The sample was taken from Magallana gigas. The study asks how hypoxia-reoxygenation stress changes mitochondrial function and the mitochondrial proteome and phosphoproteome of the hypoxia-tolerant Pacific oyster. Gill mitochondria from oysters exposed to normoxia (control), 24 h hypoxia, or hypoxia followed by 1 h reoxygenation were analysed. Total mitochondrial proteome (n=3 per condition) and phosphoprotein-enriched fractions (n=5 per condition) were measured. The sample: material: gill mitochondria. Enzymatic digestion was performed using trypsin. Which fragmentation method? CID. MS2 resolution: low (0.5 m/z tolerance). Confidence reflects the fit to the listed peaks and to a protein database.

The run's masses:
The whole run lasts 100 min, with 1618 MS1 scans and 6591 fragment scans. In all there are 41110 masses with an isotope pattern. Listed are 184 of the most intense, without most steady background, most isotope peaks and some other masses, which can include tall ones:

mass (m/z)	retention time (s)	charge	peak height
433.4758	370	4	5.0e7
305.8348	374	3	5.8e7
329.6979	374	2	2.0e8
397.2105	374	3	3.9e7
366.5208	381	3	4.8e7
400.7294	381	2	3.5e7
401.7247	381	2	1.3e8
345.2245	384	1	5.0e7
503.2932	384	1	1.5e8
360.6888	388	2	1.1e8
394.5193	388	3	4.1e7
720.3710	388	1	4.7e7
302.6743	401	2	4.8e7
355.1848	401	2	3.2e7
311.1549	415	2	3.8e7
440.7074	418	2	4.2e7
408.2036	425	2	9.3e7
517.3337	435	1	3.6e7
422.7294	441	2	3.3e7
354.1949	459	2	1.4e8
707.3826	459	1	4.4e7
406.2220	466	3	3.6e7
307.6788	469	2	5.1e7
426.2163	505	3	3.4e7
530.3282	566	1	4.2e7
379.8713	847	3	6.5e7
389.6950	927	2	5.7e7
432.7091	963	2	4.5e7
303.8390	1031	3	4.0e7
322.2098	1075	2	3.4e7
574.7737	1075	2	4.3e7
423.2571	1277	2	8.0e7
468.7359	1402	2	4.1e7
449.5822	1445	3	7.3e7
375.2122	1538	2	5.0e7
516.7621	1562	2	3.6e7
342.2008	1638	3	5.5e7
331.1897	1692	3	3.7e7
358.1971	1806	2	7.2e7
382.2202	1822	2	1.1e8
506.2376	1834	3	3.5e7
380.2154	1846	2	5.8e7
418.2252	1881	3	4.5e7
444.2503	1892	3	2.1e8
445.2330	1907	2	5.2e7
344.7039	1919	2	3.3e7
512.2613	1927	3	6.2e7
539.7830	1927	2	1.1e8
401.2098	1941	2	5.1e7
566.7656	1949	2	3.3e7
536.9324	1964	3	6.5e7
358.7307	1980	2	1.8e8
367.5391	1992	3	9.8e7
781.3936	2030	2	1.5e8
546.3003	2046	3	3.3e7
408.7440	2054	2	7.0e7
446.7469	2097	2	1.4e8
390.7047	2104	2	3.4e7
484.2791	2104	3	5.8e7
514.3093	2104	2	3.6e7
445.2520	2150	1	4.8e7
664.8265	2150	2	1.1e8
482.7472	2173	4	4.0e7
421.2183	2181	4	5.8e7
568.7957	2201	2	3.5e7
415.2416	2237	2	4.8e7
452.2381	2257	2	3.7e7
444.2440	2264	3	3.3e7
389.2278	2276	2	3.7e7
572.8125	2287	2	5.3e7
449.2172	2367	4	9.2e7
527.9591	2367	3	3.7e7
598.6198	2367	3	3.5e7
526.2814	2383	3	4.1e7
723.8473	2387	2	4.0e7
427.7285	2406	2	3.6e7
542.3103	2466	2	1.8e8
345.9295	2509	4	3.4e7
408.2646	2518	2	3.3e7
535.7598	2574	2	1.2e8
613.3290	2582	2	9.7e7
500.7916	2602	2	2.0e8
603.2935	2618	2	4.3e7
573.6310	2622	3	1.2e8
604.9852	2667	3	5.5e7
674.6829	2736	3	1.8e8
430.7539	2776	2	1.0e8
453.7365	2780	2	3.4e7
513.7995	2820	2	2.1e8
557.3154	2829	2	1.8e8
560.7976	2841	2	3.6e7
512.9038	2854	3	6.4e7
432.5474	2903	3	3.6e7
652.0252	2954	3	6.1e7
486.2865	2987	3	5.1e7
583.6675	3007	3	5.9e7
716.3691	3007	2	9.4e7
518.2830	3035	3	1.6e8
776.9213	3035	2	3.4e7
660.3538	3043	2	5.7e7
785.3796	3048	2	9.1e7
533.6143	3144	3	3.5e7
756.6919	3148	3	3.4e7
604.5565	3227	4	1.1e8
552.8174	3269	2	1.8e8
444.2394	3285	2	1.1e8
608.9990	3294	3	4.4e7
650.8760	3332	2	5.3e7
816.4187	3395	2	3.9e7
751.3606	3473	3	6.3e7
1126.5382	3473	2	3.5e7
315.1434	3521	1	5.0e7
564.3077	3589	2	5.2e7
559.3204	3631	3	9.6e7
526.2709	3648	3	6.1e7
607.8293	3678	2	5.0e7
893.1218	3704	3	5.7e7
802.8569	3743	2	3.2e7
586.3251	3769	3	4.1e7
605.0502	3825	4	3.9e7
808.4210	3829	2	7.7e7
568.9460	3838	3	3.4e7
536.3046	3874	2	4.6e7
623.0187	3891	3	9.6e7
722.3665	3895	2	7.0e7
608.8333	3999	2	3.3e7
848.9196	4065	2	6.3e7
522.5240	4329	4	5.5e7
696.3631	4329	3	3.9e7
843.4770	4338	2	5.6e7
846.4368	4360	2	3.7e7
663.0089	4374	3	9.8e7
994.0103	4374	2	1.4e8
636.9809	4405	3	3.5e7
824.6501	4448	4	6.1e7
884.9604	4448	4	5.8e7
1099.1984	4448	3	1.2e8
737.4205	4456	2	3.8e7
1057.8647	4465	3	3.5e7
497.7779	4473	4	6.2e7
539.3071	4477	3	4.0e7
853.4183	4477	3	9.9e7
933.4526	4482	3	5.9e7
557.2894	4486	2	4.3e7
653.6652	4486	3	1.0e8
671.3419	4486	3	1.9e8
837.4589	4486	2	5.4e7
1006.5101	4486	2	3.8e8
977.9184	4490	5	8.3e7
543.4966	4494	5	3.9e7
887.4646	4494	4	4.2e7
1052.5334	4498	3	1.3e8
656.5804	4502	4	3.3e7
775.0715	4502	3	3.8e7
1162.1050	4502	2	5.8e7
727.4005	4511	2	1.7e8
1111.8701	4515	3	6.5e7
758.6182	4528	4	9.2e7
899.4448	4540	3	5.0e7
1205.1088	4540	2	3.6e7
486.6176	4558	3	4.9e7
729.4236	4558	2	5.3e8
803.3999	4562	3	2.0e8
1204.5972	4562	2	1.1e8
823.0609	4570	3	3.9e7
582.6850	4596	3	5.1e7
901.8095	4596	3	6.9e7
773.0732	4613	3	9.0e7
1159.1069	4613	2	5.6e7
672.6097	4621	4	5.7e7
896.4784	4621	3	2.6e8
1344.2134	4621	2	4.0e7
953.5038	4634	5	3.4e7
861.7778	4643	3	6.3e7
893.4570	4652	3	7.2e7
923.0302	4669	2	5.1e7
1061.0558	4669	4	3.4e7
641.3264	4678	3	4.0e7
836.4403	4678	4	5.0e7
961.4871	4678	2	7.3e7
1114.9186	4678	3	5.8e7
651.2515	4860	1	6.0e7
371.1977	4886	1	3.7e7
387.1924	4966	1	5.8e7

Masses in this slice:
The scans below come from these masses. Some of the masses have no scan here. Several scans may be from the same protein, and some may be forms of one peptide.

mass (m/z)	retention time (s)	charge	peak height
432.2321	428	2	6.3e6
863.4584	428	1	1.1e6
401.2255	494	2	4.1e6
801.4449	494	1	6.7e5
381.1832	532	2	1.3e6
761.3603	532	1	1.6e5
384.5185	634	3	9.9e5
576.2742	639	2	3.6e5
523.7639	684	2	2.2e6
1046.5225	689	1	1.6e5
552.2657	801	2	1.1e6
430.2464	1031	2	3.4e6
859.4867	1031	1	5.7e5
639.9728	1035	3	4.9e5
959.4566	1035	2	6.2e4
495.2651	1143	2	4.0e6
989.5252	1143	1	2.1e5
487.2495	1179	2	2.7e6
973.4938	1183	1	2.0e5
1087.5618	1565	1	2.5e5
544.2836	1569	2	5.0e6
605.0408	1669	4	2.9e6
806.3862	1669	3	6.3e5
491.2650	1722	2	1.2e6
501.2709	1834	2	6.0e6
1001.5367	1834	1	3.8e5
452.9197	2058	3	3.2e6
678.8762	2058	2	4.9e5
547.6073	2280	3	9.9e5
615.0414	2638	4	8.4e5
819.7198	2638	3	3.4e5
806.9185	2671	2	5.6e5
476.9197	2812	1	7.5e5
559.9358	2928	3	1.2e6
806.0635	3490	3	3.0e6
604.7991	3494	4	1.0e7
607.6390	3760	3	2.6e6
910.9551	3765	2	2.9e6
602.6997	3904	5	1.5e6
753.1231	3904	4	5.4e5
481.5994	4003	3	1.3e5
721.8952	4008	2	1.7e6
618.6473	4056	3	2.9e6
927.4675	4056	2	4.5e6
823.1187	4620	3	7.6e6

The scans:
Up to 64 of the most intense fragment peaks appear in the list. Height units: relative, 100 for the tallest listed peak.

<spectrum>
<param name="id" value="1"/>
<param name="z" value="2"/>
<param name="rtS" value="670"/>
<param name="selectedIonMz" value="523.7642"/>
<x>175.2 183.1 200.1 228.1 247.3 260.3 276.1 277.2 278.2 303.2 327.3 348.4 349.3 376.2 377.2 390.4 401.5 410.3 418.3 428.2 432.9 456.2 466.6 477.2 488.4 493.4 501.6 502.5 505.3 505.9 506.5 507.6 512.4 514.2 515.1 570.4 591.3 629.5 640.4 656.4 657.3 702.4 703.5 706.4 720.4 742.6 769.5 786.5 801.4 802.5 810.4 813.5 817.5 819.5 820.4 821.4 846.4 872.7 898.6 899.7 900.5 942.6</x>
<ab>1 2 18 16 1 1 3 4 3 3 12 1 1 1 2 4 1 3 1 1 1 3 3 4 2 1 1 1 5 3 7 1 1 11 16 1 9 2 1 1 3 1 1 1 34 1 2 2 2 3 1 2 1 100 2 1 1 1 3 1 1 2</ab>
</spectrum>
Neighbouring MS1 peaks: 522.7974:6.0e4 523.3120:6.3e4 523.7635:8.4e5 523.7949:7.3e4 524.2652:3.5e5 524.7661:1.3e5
Candidates:
1. NIVENSSGAR, 0.99
Peak annotations: y3 = 303.2 | y4 = 390.4 | y5 = 477.2 | y6 = 591.3 | y7 = 720.4 | y8 = 819.5 | y8 2+ = 410.3 | b2 = 228.1 | b3 = 327.3 | b4 = 456.2 | b6 = 657.3 | y8-NH3 = 802.5 | a2 = 200.1 | p-H2O 2+ = 515.1 | y8 iso1 = 820.4

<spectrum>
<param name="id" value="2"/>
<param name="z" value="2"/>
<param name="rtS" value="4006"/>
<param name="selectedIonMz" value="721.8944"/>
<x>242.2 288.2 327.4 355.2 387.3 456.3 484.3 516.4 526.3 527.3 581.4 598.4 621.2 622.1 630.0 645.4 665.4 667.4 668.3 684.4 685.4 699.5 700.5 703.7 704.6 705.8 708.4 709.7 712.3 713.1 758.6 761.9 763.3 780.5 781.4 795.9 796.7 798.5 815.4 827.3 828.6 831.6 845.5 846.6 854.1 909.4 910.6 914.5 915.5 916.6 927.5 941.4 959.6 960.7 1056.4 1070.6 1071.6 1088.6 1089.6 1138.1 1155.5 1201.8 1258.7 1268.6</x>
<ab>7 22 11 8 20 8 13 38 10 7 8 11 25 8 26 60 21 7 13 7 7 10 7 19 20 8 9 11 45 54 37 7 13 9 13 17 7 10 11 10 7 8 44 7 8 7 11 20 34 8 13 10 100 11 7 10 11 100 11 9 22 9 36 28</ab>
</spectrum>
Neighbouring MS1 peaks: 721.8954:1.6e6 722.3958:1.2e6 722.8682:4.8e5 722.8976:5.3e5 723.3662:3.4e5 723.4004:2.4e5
Candidates:
1. IAGLENSLEEVIR, 0.99
Peak annotations: y2 = 288.2 | y3 = 387.3 | y4 = 516.4 | y5 = 645.4 | y6 = 758.6 | y7 = 845.5 | y8 = 959.6 | y9 = 1088.6 | y10 = 1201.8 | y11 = 1258.7 | y11 2+ = 630.0 | y12 2+ = 665.4 | b3 = 242.2 | b4 = 355.2 | b5 = 484.3 | b6 = 598.4 | b8 = 798.5 | b9 = 927.5 | b10 = 1056.4 | b11 = 1155.5 | b12 = 1268.6 | y9-H2O = 1070.6 | y9-NH3 = 1071.6 | b6-NH3 = 581.4 | b7-H2O = 667.4 | b7-NH3 = 668.3 | b8-H2O = 780.5 | b8-NH3 = 781.4 | b9-H2O = 909.4 | a4 = 327.4 | a5 = 456.3 | p-H2O 2+ = 713.1 | y7 iso1 = 846.6 | y8 iso1 = 960.7 | y9 iso1 = 1089.6

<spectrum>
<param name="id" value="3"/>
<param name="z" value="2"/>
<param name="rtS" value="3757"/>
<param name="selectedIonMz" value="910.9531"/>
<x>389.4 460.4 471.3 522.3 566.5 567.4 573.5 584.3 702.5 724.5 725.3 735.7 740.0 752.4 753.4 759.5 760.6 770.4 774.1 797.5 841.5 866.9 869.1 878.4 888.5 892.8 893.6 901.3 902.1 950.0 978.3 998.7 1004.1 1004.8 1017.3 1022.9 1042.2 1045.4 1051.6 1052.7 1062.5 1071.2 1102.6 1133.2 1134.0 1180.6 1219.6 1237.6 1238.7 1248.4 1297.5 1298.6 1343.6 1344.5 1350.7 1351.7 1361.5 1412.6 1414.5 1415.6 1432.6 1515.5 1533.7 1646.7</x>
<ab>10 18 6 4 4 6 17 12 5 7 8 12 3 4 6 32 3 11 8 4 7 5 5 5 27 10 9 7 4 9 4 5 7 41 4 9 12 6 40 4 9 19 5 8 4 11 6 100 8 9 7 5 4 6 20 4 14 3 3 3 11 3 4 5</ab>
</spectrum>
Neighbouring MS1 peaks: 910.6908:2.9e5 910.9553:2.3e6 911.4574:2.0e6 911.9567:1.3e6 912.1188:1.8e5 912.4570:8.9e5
Candidates:
1. LNDQIGEYEGEIATLR, 0.99
Peak annotations: y3 = 389.4 | y4 = 460.4 | y5 = 573.5 | y6 = 702.5 | y7 = 759.5 | y8 = 888.5 | y9 = 1051.6 | y10 = 1180.6 | y11 = 1237.6 | y12 = 1350.7 | y13 2+ = 740.0 | y14 2+ = 797.5 | b4 = 471.3 | b5 = 584.3 | b7 = 770.4 | b9 = 1062.5 | b12 = 1361.5 | b13 = 1432.6 | b14 = 1533.7 | b15 = 1646.7 | y11-H2O = 1219.6 | b5-NH3 = 567.4 | b7-H2O = 752.4 | b7-NH3 = 753.4 | b9-NH3 = 1045.4 | b10-NH3 = 1102.6 | b12-H2O = 1343.6 | b13-NH3 = 1415.6 | y7 iso1 = 760.6 | y9 iso1 = 1052.7 | y11 iso1 = 1238.7 | y12 iso1 = 1351.7

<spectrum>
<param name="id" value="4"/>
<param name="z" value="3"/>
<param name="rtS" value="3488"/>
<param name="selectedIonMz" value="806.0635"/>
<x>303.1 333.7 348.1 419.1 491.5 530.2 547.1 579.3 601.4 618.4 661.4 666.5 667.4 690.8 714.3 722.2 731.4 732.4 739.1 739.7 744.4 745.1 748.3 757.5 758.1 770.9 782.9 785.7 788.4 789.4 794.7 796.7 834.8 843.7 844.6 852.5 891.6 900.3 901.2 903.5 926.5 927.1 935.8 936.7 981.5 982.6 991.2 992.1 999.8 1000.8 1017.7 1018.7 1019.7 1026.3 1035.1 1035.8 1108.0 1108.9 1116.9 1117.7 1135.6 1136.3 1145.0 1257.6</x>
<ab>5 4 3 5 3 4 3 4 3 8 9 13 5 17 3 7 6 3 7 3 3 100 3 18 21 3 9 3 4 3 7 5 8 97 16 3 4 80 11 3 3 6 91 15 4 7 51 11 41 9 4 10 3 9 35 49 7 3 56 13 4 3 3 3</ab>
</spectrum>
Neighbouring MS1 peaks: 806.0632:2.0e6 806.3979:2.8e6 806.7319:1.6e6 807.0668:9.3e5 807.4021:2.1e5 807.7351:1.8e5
Candidates:
1. ALYAQALGDAGKFEEADREFSK, 0.99
Peak annotations: y5 = 666.5 | y5 2+ = 333.7 | y7 = 852.5 | y8 = 981.5 | y10 = 1257.6 | y15 2+ = 843.7 | y16 2+ = 900.3 | y17 2+ = 935.8 | y18 2+ = 999.8 | y19 2+ = 1035.1 | y19 3+ = 690.8 | y20 2+ = 1116.9 | y20 3+ = 745.1 | b3 = 348.1 | b4 = 419.1 | b5 = 547.1 | b6 = 618.4 | b7 = 731.4 | b8 = 788.4 | b9 = 903.5 | b15 2+ = 782.9 | b19 2+ = 1018.7 | b21 2+ = 1135.6 | b5-NH3 = 530.2 | b6-NH3 = 601.4 | b7-NH3 = 714.3 | y13 2+ or b21 3+ = 757.5 | y15-H2O 2+ or y15-NH3 2+ = 834.8 | y19-H2O 2+ or y19-NH3 2+ = 1026.3 | y5 iso1 = 667.4 | b7 iso1 = 732.4 | b8 iso1 = 789.4

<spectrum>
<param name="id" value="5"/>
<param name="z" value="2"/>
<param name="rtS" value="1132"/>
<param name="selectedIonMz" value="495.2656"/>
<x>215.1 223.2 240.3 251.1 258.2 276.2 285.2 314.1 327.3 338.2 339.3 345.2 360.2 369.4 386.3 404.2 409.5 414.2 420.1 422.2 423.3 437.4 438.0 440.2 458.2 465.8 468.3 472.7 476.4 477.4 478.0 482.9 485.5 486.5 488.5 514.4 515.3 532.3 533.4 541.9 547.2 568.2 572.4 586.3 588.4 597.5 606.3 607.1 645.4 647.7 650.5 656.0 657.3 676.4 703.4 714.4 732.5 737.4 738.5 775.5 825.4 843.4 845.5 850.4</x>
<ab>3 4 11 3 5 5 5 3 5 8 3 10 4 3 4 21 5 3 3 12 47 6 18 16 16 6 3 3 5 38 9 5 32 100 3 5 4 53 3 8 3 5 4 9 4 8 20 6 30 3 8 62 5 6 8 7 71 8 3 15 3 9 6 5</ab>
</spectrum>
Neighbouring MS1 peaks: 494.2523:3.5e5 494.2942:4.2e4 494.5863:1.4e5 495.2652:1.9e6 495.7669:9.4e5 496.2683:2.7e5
Candidates:
1. GSLSIQQEK, 0.99
Peak annotations: y2 = 276.2 | y3 = 404.2 | y4 = 532.3 | y5 = 645.4 | y6 = 732.5 | y7 = 845.5 | y7 2+ = 423.3 | b4 = 345.2 | b5 = 458.2 | b6 = 586.3 | b8 = 843.4 | y3-H2O = 386.3 | y4-H2O = 514.4 | b3-H2O = 240.3 | b5-H2O = 440.2 | b8-H2O = 825.4 | p-H2O 2+ = 486.5 | y4 iso1 = 533.4

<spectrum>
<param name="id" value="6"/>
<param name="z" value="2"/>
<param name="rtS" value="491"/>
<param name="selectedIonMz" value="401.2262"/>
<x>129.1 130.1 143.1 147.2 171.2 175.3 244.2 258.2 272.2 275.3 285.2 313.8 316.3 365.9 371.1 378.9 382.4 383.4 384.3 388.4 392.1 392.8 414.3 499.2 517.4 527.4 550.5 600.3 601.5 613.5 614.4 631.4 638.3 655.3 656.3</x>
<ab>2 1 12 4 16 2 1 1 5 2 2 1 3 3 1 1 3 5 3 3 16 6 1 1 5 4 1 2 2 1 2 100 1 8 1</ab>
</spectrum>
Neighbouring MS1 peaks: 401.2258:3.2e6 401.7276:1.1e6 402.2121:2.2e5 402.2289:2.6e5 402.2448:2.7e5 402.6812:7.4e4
Candidates:
1. AVNELQK, 0.99
Peak annotations: y1 = 147.2 | y2 = 275.3 | y3 = 388.4 | y4 = 517.4 | y5 = 631.4 | y5 2+ = 316.3 | y6 2+ = 365.9 | b2 = 171.2 | b4 = 414.3 | b5 = 527.4 | b6 = 655.3 | a2 = 143.1 | p-H2O 2+ = 392.1 | b6 iso1 = 656.3

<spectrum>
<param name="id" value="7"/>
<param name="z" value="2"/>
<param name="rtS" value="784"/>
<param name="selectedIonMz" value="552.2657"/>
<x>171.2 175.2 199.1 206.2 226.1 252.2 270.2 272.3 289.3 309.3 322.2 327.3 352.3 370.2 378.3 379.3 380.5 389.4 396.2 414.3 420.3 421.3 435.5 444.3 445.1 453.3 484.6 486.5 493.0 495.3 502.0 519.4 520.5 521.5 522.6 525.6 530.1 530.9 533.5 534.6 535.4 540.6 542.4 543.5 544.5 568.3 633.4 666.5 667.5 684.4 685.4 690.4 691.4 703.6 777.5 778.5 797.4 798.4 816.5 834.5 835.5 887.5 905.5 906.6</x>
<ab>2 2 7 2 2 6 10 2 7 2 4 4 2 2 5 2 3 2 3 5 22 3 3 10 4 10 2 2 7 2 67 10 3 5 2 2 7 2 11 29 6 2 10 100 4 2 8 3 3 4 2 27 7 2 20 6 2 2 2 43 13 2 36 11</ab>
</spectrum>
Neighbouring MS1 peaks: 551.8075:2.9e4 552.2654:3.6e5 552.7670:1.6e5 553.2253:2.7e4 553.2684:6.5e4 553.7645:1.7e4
Candidates:
1. TPAGSGNVMNR, 0.99
Peak annotations: y1 = 175.2 | y2 = 289.3 | y3 = 420.3 | y4 = 519.4 | y5 = 633.4 | y6 = 690.4 | y7 = 777.5 | y7 2+ = 389.4 | y8 = 834.5 | y9 = 905.5 | y10 2+ = 502.0 | b2 = 199.1 | b3 = 270.2 | b4 = 327.3 | b5 = 414.3 | b8 = 684.4 | y8-H2O = 816.5 | y9-H2O = 887.5 | y9-H2O 2+ = 444.3 | b3-H2O = 252.2 | b5-H2O = 396.2 | b8-H2O = 666.5 | b8-NH3 = 667.5 | b9-H2O = 797.4 | b9-NH3 = 798.4 | a2 = 171.2 | b6-H2O or y9 2+ = 453.3 | p-H2O 2+ = 543.5 | y3 iso1 = 421.3 | y4 iso1 = 520.5 | b8 iso1 = 685.4 | y6 iso1 = 691.4 | y7 iso1 = 778.5 | y8 iso1 = 835.5 | y9 iso1 = 906.6

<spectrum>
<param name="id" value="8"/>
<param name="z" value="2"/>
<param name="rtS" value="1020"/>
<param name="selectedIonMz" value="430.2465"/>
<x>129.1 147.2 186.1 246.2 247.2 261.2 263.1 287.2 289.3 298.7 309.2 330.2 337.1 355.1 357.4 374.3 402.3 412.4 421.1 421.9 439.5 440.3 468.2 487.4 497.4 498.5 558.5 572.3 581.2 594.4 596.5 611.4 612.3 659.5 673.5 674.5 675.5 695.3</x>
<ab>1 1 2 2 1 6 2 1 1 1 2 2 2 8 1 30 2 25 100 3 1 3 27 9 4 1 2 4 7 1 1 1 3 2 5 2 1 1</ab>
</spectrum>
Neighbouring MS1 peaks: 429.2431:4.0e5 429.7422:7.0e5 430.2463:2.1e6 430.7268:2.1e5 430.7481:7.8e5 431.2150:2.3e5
Candidates:
1. EATAIINK, 0.95
Peak annotations: y2 = 261.2 | y3 = 374.3 | y4 = 487.4 | y6 = 659.5 | b4-H2O = 355.1 | b5-H2O = 468.2 | p-H2O 2+ = 421.1

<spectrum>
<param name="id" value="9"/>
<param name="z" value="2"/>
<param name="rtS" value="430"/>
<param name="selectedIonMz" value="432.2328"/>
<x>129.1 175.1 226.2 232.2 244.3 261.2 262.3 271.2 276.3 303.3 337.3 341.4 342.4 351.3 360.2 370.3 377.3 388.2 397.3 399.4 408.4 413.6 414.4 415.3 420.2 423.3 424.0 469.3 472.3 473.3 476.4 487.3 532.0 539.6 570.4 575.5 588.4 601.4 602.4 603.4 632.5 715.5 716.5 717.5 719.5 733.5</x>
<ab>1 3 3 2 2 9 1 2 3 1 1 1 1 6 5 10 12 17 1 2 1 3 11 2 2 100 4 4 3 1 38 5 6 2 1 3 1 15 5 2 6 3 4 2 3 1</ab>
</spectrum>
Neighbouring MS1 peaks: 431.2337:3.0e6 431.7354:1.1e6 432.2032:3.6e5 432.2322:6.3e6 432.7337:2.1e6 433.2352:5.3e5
Candidates:
1. SGSGVVTTR, 0.99
Peak annotations: y1 = 175.1 | y2 = 276.3 | y3 = 377.3 | y4 = 476.4 | y5 = 575.5 | y6 = 632.5 | y7 = 719.5 | b5 = 388.2 | b6 = 487.3 | b7 = 588.4 | b5-H2O = 370.3 | b6-H2O = 469.3 | a4 = 261.2 | p-H2O 2+ = 423.3

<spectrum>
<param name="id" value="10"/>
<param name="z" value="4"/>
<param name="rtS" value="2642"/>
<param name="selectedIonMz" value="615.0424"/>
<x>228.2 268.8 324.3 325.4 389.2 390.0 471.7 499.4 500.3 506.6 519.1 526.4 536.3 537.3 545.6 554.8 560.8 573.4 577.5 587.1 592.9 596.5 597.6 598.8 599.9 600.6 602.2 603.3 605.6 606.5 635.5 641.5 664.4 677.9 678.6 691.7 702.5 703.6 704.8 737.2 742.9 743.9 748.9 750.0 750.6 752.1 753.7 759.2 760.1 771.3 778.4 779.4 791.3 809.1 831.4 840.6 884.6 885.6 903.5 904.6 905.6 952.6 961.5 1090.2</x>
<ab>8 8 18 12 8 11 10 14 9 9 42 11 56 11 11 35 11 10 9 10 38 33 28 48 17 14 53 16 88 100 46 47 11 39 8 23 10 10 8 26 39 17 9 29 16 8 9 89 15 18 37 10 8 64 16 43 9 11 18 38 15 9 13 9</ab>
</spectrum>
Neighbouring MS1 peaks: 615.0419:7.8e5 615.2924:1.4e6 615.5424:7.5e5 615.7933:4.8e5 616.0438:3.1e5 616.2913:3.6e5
Candidates:
1. NVEIMHIHTEGPGTYNQPEYK, 0.99
Peak annotations: y4 = 536.3 | y4 2+ = 268.8 | y5 = 664.4 | y6 = 778.4 | y6 2+ = 390.0 | y12 2+ = 691.7 | y19 3+ = 748.9 | b14 2+ = 759.2 | b14 3+ = 506.6 | b15 2+ = 840.6 | b15 3+ = 560.8 | b17 2+ = 961.5 | b17 3+ = 641.5 | b20 3+ = 771.3 | b14-H2O 2+ = 750.0 | b15-H2O 2+ = 831.4 | b17-H2O 2+ = 952.6 | y10 2+ or b16 3+ = 598.8 | y4 iso1 = 537.3 | y6 iso1 = 779.4

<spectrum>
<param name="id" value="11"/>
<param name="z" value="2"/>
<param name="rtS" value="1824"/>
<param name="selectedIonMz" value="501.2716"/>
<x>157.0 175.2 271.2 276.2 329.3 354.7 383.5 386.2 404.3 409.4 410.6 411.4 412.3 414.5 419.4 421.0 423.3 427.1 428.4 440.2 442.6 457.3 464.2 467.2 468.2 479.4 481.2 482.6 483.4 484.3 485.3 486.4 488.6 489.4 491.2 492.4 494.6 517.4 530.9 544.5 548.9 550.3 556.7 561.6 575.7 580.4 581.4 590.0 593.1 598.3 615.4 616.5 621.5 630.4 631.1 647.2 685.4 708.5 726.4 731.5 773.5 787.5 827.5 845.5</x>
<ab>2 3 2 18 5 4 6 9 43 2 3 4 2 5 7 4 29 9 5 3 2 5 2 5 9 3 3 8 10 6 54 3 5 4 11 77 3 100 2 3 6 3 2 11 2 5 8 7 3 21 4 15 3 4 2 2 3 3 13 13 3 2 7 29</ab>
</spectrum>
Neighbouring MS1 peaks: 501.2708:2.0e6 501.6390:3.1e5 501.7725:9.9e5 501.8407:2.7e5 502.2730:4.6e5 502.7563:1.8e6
Candidates:
1. GVNDVIQTR, 0.99
Peak annotations: y1 = 175.2 | y2 = 276.2 | y3 = 404.3 | y4 = 517.4 | y5 = 616.5 | y6 = 731.5 | y7 = 845.5 | y7 2+ = 423.3 | b3 = 271.2 | b4 = 386.2 | b5 = 485.3 | b6 = 598.3 | b7 = 726.4 | b5-H2O = 467.2 | b5-NH3 = 468.2 | b6-H2O = 580.4 | b6-NH3 = 581.4 | b7-H2O = 708.5 | a5 = 457.3 | p-H2O 2+ = 492.4 | b5 iso1 = 486.4

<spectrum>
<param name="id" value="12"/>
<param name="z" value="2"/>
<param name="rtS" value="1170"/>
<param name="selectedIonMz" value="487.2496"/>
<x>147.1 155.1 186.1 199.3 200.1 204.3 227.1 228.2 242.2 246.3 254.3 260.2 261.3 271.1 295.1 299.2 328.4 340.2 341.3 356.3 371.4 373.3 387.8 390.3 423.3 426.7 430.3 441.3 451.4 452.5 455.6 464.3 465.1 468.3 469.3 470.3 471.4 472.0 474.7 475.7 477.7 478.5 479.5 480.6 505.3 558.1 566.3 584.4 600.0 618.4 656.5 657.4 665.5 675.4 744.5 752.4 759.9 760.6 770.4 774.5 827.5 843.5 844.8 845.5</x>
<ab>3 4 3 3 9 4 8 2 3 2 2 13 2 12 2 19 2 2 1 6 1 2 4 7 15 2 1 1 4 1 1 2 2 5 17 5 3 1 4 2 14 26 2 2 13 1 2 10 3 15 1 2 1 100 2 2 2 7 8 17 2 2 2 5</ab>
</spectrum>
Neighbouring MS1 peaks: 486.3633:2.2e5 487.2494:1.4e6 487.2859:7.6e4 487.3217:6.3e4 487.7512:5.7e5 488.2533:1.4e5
Candidates:
1. GAAVGLDGEGK, 0.99
Peak annotations: y1 = 147.1 | y2 = 204.3 | y4 = 390.3 | y5 = 505.3 | y6 = 618.4 | y7 = 675.4 | y8 = 774.5 | y8 2+ = 387.8 | y9 = 845.5 | y9 2+ = 423.3 | b3 = 200.1 | b4 = 299.2 | b5 = 356.3 | b6 = 469.3 | b7 = 584.4 | b9 = 770.4 | y2-H2O = 186.1 | b6-H2O = 451.4 | a4 = 271.1 | p-H2O 2+ = 478.5 | b6-H2O iso1 = 452.5 | b6 iso1 = 470.3

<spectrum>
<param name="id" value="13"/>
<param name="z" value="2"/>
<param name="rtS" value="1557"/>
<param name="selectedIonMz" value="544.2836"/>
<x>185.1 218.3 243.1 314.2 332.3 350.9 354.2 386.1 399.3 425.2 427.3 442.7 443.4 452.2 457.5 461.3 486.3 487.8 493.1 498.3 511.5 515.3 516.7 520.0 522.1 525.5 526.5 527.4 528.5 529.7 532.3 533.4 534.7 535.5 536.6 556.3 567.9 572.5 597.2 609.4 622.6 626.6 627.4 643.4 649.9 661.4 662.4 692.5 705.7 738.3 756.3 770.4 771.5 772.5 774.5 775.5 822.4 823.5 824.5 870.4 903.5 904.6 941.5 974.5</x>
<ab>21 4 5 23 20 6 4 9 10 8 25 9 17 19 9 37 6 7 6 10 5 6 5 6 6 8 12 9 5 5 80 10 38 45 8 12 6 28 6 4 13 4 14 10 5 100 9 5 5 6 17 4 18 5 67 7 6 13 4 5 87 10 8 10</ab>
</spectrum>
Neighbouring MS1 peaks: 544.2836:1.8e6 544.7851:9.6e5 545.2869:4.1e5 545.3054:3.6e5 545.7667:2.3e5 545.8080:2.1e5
Candidates:
1. LAELEAENAK, 0.99
Peak annotations: y2 = 218.3 | y3 = 332.3 | y4 = 461.3 | y5 = 532.3 | y6 = 661.4 | y7 = 774.5 | y8 = 903.5 | y8 2+ = 452.2 | y9 = 974.5 | y9 2+ = 487.8 | b2 = 185.1 | b3 = 314.2 | b4 = 427.3 | b5 = 556.3 | b6 = 627.4 | b7 = 756.3 | b8 = 870.4 | b9 = 941.5 | y5-NH3 = 515.3 | y6-H2O = 643.4 | b6-H2O = 609.4 | a4 = 399.3 | y4-H2O or y8-H2O 2+ = 443.4 | p-H2O 2+ = 535.5 | y5 iso1 = 533.4 | y6 iso1 = 662.4 | y7 iso1 = 775.5 | y8 iso1 = 904.6

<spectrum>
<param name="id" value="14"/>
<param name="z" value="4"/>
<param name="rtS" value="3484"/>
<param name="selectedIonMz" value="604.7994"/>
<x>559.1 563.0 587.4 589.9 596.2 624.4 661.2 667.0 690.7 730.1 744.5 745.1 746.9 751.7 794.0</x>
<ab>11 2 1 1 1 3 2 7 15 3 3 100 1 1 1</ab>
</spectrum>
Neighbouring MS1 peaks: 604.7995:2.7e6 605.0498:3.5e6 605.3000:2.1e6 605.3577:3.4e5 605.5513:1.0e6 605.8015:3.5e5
Candidates:
1. ALYAQALGDAGKFEEADREFSK, 0.60
Peak annotations: y19 3+ = 690.7 | y20 3+ = 745.1

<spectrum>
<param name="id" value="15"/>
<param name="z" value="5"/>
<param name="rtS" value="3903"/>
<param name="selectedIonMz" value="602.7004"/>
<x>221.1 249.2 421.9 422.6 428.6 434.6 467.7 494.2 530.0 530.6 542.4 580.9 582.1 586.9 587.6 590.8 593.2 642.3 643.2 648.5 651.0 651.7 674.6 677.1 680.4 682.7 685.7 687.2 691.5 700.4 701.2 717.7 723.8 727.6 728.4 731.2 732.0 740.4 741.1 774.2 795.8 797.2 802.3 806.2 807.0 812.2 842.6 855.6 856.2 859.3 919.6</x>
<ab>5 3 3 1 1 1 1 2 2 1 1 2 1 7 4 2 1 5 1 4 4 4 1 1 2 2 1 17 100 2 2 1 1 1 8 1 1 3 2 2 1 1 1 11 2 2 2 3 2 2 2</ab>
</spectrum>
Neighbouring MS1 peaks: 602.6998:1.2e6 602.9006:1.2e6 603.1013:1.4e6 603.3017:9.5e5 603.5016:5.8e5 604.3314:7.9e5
Candidates:
1. TFGDGVIHESHIDAMVQNSEPLSELKR, 0.99
Peak annotations: y7 2+ = 421.9 | y9 2+ = 530.0 | y10 2+ = 586.9 | y12 2+ = 700.4 | y15 2+ = 859.3 | b2 = 249.2 | b14 2+ = 740.4 | b15 2+ = 806.2 | b16 2+ = 855.6 | a2 = 221.1

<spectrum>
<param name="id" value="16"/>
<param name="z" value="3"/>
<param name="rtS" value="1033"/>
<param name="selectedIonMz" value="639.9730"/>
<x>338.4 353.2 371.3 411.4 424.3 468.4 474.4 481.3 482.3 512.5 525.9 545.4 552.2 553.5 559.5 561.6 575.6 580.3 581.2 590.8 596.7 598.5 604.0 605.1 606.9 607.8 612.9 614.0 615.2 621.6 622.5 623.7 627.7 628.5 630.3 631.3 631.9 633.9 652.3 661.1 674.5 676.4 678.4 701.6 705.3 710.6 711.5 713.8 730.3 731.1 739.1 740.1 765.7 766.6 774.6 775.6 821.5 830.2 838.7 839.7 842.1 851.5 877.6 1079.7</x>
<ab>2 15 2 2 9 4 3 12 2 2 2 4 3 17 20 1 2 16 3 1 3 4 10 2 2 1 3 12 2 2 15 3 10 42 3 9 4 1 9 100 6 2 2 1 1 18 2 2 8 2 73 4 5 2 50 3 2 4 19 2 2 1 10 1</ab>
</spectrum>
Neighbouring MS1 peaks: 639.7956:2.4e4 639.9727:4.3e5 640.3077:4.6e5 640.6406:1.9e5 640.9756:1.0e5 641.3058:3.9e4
Candidates:
1. ELQAGVNRDNM(ox)EAQQAK, 0.99
Peak annotations: y4 = 474.4 | y5 = 545.4 | y6 = 674.5 | y7 = 821.5 | y7 2+ = 411.4 | y9 2+ = 525.9 | y10 2+ = 604.0 | y11 2+ = 661.1 | y12 2+ = 710.6 | y13 2+ = 739.1 | y14 2+ = 774.6 | y15 2+ = 838.7 | y15 3+ = 559.5 | b3 = 371.3 | b6 = 598.5 | b3-H2O = 353.2 | b4-H2O = 424.3 | b5-H2O = 481.3 | b6-H2O = 580.3 | b11-H2O 2+ = 614.0 | b16-H2O 2+ = 877.6 | y11-NH3 2+ or y11-H2O 2+ = 652.3 | y13-NH3 2+ or y13-H2O 2+ = 730.3 | b5-H2O iso1 = 482.3

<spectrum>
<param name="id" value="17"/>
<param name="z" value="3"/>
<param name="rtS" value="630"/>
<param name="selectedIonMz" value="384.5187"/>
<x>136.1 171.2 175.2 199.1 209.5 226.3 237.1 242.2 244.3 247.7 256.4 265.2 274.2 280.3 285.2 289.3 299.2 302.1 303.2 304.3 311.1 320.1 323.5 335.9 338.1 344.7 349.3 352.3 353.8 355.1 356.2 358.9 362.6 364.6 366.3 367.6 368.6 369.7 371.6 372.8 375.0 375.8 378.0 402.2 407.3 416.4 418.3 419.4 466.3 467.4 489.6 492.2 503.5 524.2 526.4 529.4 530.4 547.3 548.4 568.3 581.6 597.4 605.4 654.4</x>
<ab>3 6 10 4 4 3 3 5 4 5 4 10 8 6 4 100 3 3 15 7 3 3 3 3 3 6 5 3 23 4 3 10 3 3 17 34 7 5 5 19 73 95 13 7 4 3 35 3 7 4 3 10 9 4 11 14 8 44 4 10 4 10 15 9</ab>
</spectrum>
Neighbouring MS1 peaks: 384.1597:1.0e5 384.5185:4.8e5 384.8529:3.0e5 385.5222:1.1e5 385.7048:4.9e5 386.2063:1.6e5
Candidates:
1. YRDGIENER, 0.99
Peak annotations: y1 = 175.2 | y3 = 418.3 | y4 = 547.3 | y4 2+ = 274.2 | b2 = 320.1 | b4 = 492.2 | b5 = 605.4 | b6 2+ = 367.6 | y4-H2O 2+ = 265.2 | b6-H2O 2+ = 358.9 | b5 2+ or b2-NH3 = 303.2 | y3 iso1 = 419.4 | y4 iso1 = 548.4

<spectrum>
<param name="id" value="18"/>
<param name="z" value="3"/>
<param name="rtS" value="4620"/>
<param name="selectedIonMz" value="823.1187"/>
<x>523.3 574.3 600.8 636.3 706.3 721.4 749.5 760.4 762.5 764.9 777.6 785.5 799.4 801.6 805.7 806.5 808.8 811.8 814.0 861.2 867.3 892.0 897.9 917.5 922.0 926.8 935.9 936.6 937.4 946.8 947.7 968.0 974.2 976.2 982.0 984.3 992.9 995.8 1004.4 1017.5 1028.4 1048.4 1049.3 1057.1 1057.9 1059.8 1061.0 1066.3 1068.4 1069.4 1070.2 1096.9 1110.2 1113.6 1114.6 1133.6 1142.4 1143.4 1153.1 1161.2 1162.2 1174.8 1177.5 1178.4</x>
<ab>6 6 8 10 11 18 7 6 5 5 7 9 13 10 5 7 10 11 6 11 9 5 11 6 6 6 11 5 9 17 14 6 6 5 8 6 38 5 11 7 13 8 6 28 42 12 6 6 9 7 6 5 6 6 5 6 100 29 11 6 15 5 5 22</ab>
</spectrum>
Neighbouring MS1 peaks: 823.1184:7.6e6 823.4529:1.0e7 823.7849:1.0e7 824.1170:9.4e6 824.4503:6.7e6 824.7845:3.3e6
Candidates:
1. IAGLENSLEEVIRELQVLQDAK, 0.99
Peak annotations: y5 = 574.3 | y7 = 801.6 | y12 2+ = 706.3 | y15 2+ = 892.0 | y16 2+ = 935.9 | y17 2+ = 992.9 | y18 2+ = 1057.1 | y19 2+ = 1113.6 | y20 2+ = 1142.4 | y21 3+ = 785.5 | b14 2+ = 777.6 | b16 2+ = 897.9 | b18 2+ = 1004.4 | b19 2+ = 1068.4 | b21 2+ = 1161.2

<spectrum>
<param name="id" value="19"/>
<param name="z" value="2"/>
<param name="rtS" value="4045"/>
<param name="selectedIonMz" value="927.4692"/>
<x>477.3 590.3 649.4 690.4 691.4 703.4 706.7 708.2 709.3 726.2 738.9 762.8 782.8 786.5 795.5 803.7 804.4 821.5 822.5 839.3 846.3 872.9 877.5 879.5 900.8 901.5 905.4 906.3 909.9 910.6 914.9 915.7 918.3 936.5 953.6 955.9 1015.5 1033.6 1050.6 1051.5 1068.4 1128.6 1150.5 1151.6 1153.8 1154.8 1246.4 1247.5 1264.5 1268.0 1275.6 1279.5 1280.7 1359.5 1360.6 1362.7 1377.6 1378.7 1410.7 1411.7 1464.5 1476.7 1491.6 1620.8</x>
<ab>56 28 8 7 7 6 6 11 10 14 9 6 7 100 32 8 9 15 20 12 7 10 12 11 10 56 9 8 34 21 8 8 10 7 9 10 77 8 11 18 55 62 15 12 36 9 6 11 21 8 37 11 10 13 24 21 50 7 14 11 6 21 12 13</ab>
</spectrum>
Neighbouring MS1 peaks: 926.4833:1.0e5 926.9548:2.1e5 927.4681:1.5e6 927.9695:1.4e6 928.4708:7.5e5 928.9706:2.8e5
Candidates:
1. TYLNSFLNDPVINESK, 0.99
Peak annotations: y4 = 477.3 | y5 = 590.3 | y7 = 786.5 | y8 = 901.5 | y9 = 1015.5 | y10 = 1128.6 | y11 = 1275.6 | y12 = 1362.7 | y13 = 1476.7 | y13 2+ = 738.9 | y14 2+ = 795.5 | b6 = 726.2 | b7 = 839.3 | b8 = 953.6 | b9 = 1068.4 | b11 = 1264.5 | b12 = 1377.6 | b13 = 1491.6 | b14 = 1620.8 | b6-H2O = 708.2 | b7-H2O = 821.5 | b7-NH3 = 822.5 | b8-NH3 = 936.5 | b9-H2O = 1050.6 | b9-NH3 = 1051.5 | b11-NH3 = 1247.5 | b12-H2O = 1359.5 | b12-NH3 = 1360.6 | p-H2O 2+ = 918.3 | b12 iso1 = 1378.7

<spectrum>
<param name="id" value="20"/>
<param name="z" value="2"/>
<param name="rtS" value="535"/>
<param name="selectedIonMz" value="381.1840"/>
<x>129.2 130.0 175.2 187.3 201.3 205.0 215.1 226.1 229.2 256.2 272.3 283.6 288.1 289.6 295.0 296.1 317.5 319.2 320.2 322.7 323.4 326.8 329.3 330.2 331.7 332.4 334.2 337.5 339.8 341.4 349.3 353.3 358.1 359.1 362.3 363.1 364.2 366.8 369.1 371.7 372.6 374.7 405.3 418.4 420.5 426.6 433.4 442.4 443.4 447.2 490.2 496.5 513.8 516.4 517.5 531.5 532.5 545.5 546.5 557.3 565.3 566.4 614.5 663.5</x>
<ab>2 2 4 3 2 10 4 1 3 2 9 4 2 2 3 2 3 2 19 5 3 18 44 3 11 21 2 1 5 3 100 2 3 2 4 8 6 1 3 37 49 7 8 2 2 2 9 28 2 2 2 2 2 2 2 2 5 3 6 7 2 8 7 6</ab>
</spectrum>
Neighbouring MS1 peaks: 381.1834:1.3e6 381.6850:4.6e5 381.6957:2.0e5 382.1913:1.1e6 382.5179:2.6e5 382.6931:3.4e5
Candidates:
1. M(ox)GDIGPR, 0.99
Peak annotations: y1 = 175.2 | y2 = 272.3 | y3 = 329.3 | y4 = 442.4 | y5 = 557.3 | y6 = 614.5 | b2 = 205.0 | b3 = 320.2 | b4 = 433.4 | p-H2O 2+ = 372.6 | y4 iso1 = 443.4

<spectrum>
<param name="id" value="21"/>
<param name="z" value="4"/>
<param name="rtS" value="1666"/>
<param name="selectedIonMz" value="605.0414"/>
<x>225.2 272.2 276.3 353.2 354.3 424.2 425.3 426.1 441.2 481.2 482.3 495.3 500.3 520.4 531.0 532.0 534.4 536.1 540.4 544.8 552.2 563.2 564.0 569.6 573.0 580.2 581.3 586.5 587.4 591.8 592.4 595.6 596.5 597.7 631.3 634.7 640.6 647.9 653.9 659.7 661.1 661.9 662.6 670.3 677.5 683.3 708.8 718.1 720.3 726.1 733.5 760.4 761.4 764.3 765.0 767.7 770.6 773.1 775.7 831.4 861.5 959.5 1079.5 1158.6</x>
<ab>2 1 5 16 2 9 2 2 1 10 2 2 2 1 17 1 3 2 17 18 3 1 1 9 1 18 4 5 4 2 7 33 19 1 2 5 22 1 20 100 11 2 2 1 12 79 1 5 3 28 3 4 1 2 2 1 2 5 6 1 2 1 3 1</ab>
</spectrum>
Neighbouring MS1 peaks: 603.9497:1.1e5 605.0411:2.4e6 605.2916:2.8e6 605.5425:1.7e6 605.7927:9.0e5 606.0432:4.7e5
Against scan 16, the neutral mass is about 499.24 Da heavier. Moved by the same mass, divided by the ion's charge: that scan's y7 2+ to 661.1 (y11 2+ here), y9 2+ to 775.7 (y13 2+ here), y15 3+ to 726.1 (y19 3+ here).
Candidates:
1. ELQAGVNRDNMEAQQAKEETR, 0.99
Peak annotations: y2 = 276.3 | y4 = 534.4 | y6 = 733.5 | y7 = 861.5 | y9 2+ = 531.0 | y10 2+ = 595.6 | y11 2+ = 661.1 | y12 2+ = 718.1 | y13 2+ = 775.7 | y14 3+ = 569.6 | y16 3+ = 640.6 | y17 3+ = 659.7 | y18 3+ = 683.3 | y19 3+ = 726.1 | y10-H2O 2+ = 586.5 | b3-H2O = 353.2 | b4-H2O = 424.2 | b5-H2O = 481.2 | b6-H2O = 580.2 | b10-H2O 2+ = 540.4 | b3-H2O iso1 = 354.3 | b4-H2O iso1 = 425.3 | b5-H2O iso1 = 482.3

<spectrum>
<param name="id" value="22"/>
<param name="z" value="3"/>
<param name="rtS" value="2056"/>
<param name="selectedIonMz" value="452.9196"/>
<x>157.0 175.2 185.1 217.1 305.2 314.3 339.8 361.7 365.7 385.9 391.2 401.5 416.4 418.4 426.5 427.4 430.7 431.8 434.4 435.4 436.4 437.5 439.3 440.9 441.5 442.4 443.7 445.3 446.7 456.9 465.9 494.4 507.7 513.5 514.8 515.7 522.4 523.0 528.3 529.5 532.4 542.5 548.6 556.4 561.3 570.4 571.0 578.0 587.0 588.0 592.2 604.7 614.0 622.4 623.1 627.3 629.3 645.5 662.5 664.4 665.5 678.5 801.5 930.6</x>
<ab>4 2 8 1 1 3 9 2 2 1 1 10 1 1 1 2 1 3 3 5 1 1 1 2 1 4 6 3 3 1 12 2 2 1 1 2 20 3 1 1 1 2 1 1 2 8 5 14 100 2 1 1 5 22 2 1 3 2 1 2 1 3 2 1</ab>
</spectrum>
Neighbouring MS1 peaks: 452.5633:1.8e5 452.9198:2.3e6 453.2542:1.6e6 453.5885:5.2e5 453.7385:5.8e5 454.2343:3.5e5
Against scan 13, this peptide measures about 269.18 Da heavier. The peaks in common include that scan's b2. Shifted by that mass, divided by the ion's charge: that scan's y8 2+ to 587.0 (y10 2+ here), y9 2+ to 622.4 (y11 2+ here).
Candidates:
1. LAELEAENAKLR, 0.99
Peak annotations: y7 2+ = 401.5 | y8 2+ = 465.9 | y9 2+ = 522.4 | y10 2+ = 587.0 | y11 2+ = 622.4 | b2 = 185.1 | y10-H2O 2+ = 578.0

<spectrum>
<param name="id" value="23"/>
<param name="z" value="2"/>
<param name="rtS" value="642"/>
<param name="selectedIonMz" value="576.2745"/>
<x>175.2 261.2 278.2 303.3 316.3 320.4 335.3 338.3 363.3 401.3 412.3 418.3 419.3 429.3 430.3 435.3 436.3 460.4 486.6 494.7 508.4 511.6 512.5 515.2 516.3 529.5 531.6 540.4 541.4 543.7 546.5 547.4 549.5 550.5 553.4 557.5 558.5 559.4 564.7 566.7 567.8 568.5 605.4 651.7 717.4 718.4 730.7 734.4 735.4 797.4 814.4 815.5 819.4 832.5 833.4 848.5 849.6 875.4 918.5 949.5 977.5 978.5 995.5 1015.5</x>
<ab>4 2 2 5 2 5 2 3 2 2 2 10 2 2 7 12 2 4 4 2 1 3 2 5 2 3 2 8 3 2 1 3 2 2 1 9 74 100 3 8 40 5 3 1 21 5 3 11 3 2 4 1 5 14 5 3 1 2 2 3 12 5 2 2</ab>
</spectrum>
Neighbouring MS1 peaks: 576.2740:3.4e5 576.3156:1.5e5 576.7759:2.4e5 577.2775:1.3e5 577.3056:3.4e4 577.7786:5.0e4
Same neutral mass as scan 17, at another charge and at about the same time. Recurring here: that scan's b2, b5, y1 and y4.
Candidates:
1. YRDGIENER, 0.99
Peak annotations: y1 = 175.2 | y4 = 547.4 | y6 = 717.4 | y7 = 832.5 | b2 = 320.4 | b3 = 435.3 | b5 = 605.4 | b6 = 734.4 | b7 = 848.5 | b8 = 977.5 | y3-NH3 = 401.3 | y7-H2O = 814.4 | b2-NH3 = 303.3 | a8 = 949.5 | y3 or b3-NH3 = 418.3 | b3 iso1 = 436.3 | y6 iso1 = 718.4 | b6 iso1 = 735.4 | y7-H2O iso1 = 815.5 | y7 iso1 = 833.4 | b7 iso1 = 849.6 | b8 iso1 = 978.5

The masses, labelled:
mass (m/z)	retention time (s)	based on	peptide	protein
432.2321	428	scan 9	SGSGVVTTR	4-hydroxybutyrate coenzyme A transferase (K1RBG5)
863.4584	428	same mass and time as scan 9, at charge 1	SGSGVVTTR	4-hydroxybutyrate coenzyme A transferase (K1RBG5)
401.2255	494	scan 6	AVNELQK	Non-neuronal cytoplasmic intermediate filament protein (K1PBC0)
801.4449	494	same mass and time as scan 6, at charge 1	AVNELQK	Non-neuronal cytoplasmic intermediate filament protein (K1PBC0)
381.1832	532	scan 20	M(ox)GDIGPR	Non-neuronal cytoplasmic intermediate filament protein (K1PBC0)
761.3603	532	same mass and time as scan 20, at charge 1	M(ox)GDIGPR	Non-neuronal cytoplasmic intermediate filament protein (K1PBC0)
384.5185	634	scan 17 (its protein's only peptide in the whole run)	YRDGIENER	Short-chain collagen C4 (A0A8W8IHG7) (rests on one peptide)
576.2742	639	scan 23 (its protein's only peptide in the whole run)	YRDGIENER	Short-chain collagen C4 (A0A8W8IHG7) (rests on one peptide)
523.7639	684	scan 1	NIVENSSGAR	Non-neuronal cytoplasmic intermediate filament protein (K1PBC0)
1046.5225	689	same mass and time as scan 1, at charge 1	NIVENSSGAR	Non-neuronal cytoplasmic intermediate filament protein (K1PBC0)
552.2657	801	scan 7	TPAGSGNVMNR	Non-neuronal cytoplasmic intermediate filament protein (K1PBC0)
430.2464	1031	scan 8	EATAIINK	Mitochondrial import receptor subunit TOM70 (A0A8W8KPE4)
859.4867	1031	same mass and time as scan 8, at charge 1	EATAIINK	Mitochondrial import receptor subunit TOM70 (A0A8W8KPE4)
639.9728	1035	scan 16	ELQAGVNRDNM(ox)EAQQAK	Non-neuronal cytoplasmic intermediate filament protein (K1PBC0)
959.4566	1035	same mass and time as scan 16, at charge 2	ELQAGVNRDNM(ox)EAQQAK	Non-neuronal cytoplasmic intermediate filament protein (K1PBC0)
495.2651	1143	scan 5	GSLSIQQEK	Mitochondrial import receptor subunit TOM70 (A0A8W8KPE4)
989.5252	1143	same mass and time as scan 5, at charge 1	GSLSIQQEK	Mitochondrial import receptor subunit TOM70 (A0A8W8KPE4)
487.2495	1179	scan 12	GAAVGLDGEGK	4-hydroxybutyrate coenzyme A transferase (K1RBG5)
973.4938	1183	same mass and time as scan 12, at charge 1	GAAVGLDGEGK	4-hydroxybutyrate coenzyme A transferase (K1RBG5)
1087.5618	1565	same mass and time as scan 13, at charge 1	LAELEAENAK	Non-neuronal cytoplasmic intermediate filament protein (K1PBC0)
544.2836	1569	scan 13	LAELEAENAK	Non-neuronal cytoplasmic intermediate filament protein (K1PBC0)
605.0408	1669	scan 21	ELQAGVNRDNMEAQQAKEETR	Non-neuronal cytoplasmic intermediate filament protein (K1PBC0)
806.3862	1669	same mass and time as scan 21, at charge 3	ELQAGVNRDNMEAQQAKEETR	Non-neuronal cytoplasmic intermediate filament protein (K1PBC0)
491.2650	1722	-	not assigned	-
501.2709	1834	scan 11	GVNDVIQTR	Non-neuronal cytoplasmic intermediate filament protein (K1PBC0)
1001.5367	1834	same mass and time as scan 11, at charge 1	GVNDVIQTR	Non-neuronal cytoplasmic intermediate filament protein (K1PBC0)
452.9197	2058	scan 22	LAELEAENAKLR	Non-neuronal cytoplasmic intermediate filament protein (K1PBC0)
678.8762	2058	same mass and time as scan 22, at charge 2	LAELEAENAKLR	Non-neuronal cytoplasmic intermediate filament protein (K1PBC0)
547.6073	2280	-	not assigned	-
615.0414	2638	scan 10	NVEIMHIHTEGPGTYNQPEYK	a variant or close relative of 4-hydroxybutyrate coenzyme A transferase (K1RBG5)
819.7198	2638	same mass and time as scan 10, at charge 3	NVEIMHIHTEGPGTYNQPEYK	a variant or close relative of 4-hydroxybutyrate coenzyme A transferase (K1RBG5)
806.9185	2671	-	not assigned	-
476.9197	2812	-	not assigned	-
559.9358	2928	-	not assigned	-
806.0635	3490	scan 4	ALYAQALGDAGKFEEADREFSK	Mitochondrial import receptor subunit TOM70 (A0A8W8KPE4)
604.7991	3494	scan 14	ALYAQALGDAGKFEEADREFSK (uncertain)	Mitochondrial import receptor subunit TOM70 (A0A8W8KPE4), if the peptide is right
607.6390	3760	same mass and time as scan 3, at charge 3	LNDQIGEYEGEIATLR	Non-neuronal cytoplasmic intermediate filament protein (K1PBC0)
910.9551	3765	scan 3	LNDQIGEYEGEIATLR	Non-neuronal cytoplasmic intermediate filament protein (K1PBC0)
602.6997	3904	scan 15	TFGDGVIHESHIDAMVQNSEPLSELKR	4-hydroxybutyrate coenzyme A transferase (K1RBG5)
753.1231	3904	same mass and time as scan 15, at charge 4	TFGDGVIHESHIDAMVQNSEPLSELKR	4-hydroxybutyrate coenzyme A transferase (K1RBG5)
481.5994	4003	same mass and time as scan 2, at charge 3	IAGLENSLEEVIR	a variant or close relative of Non-neuronal cytoplasmic intermediate filament protein (K1PBC0)
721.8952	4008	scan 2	IAGLENSLEEVIR	a variant or close relative of Non-neuronal cytoplasmic intermediate filament protein (K1PBC0)
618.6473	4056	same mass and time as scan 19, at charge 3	TYLNSFLNDPVINESK	Mitochondrial import receptor subunit TOM70 (A0A8W8KPE4)
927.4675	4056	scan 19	TYLNSFLNDPVINESK	Mitochondrial import receptor subunit TOM70 (A0A8W8KPE4)
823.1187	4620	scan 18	IAGLENSLEEVIRELQVLQDAK	a variant or close relative of Non-neuronal cytoplasmic intermediate filament protein (K1PBC0)

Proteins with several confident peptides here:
- Scans 1, 2, 3, 6, 7, 11, 13, 16, 18, 20, 21 and 22: 12 peptides of Non-neuronal cytoplasmic intermediate filament protein (CGI_10010873, K1PBC0, Magallana gigas) or of its close relatives.
- Scans 4, 5, 8 and 19: 4 peptides of Mitochondrial import receptor subunit TOM70 (A0A8W8KPE4, Magallana gigas). These scans cover residues 236-251, 343-351, 452-473 and 501-508 of its 587 residues. Scan 14 may belong here too.
- Scans 9, 10, 12 and 15: 4 peptides of 4-hydroxybutyrate coenzyme A transferase (CGI_10021542, K1RBG5, Magallana gigas) or of its close relatives.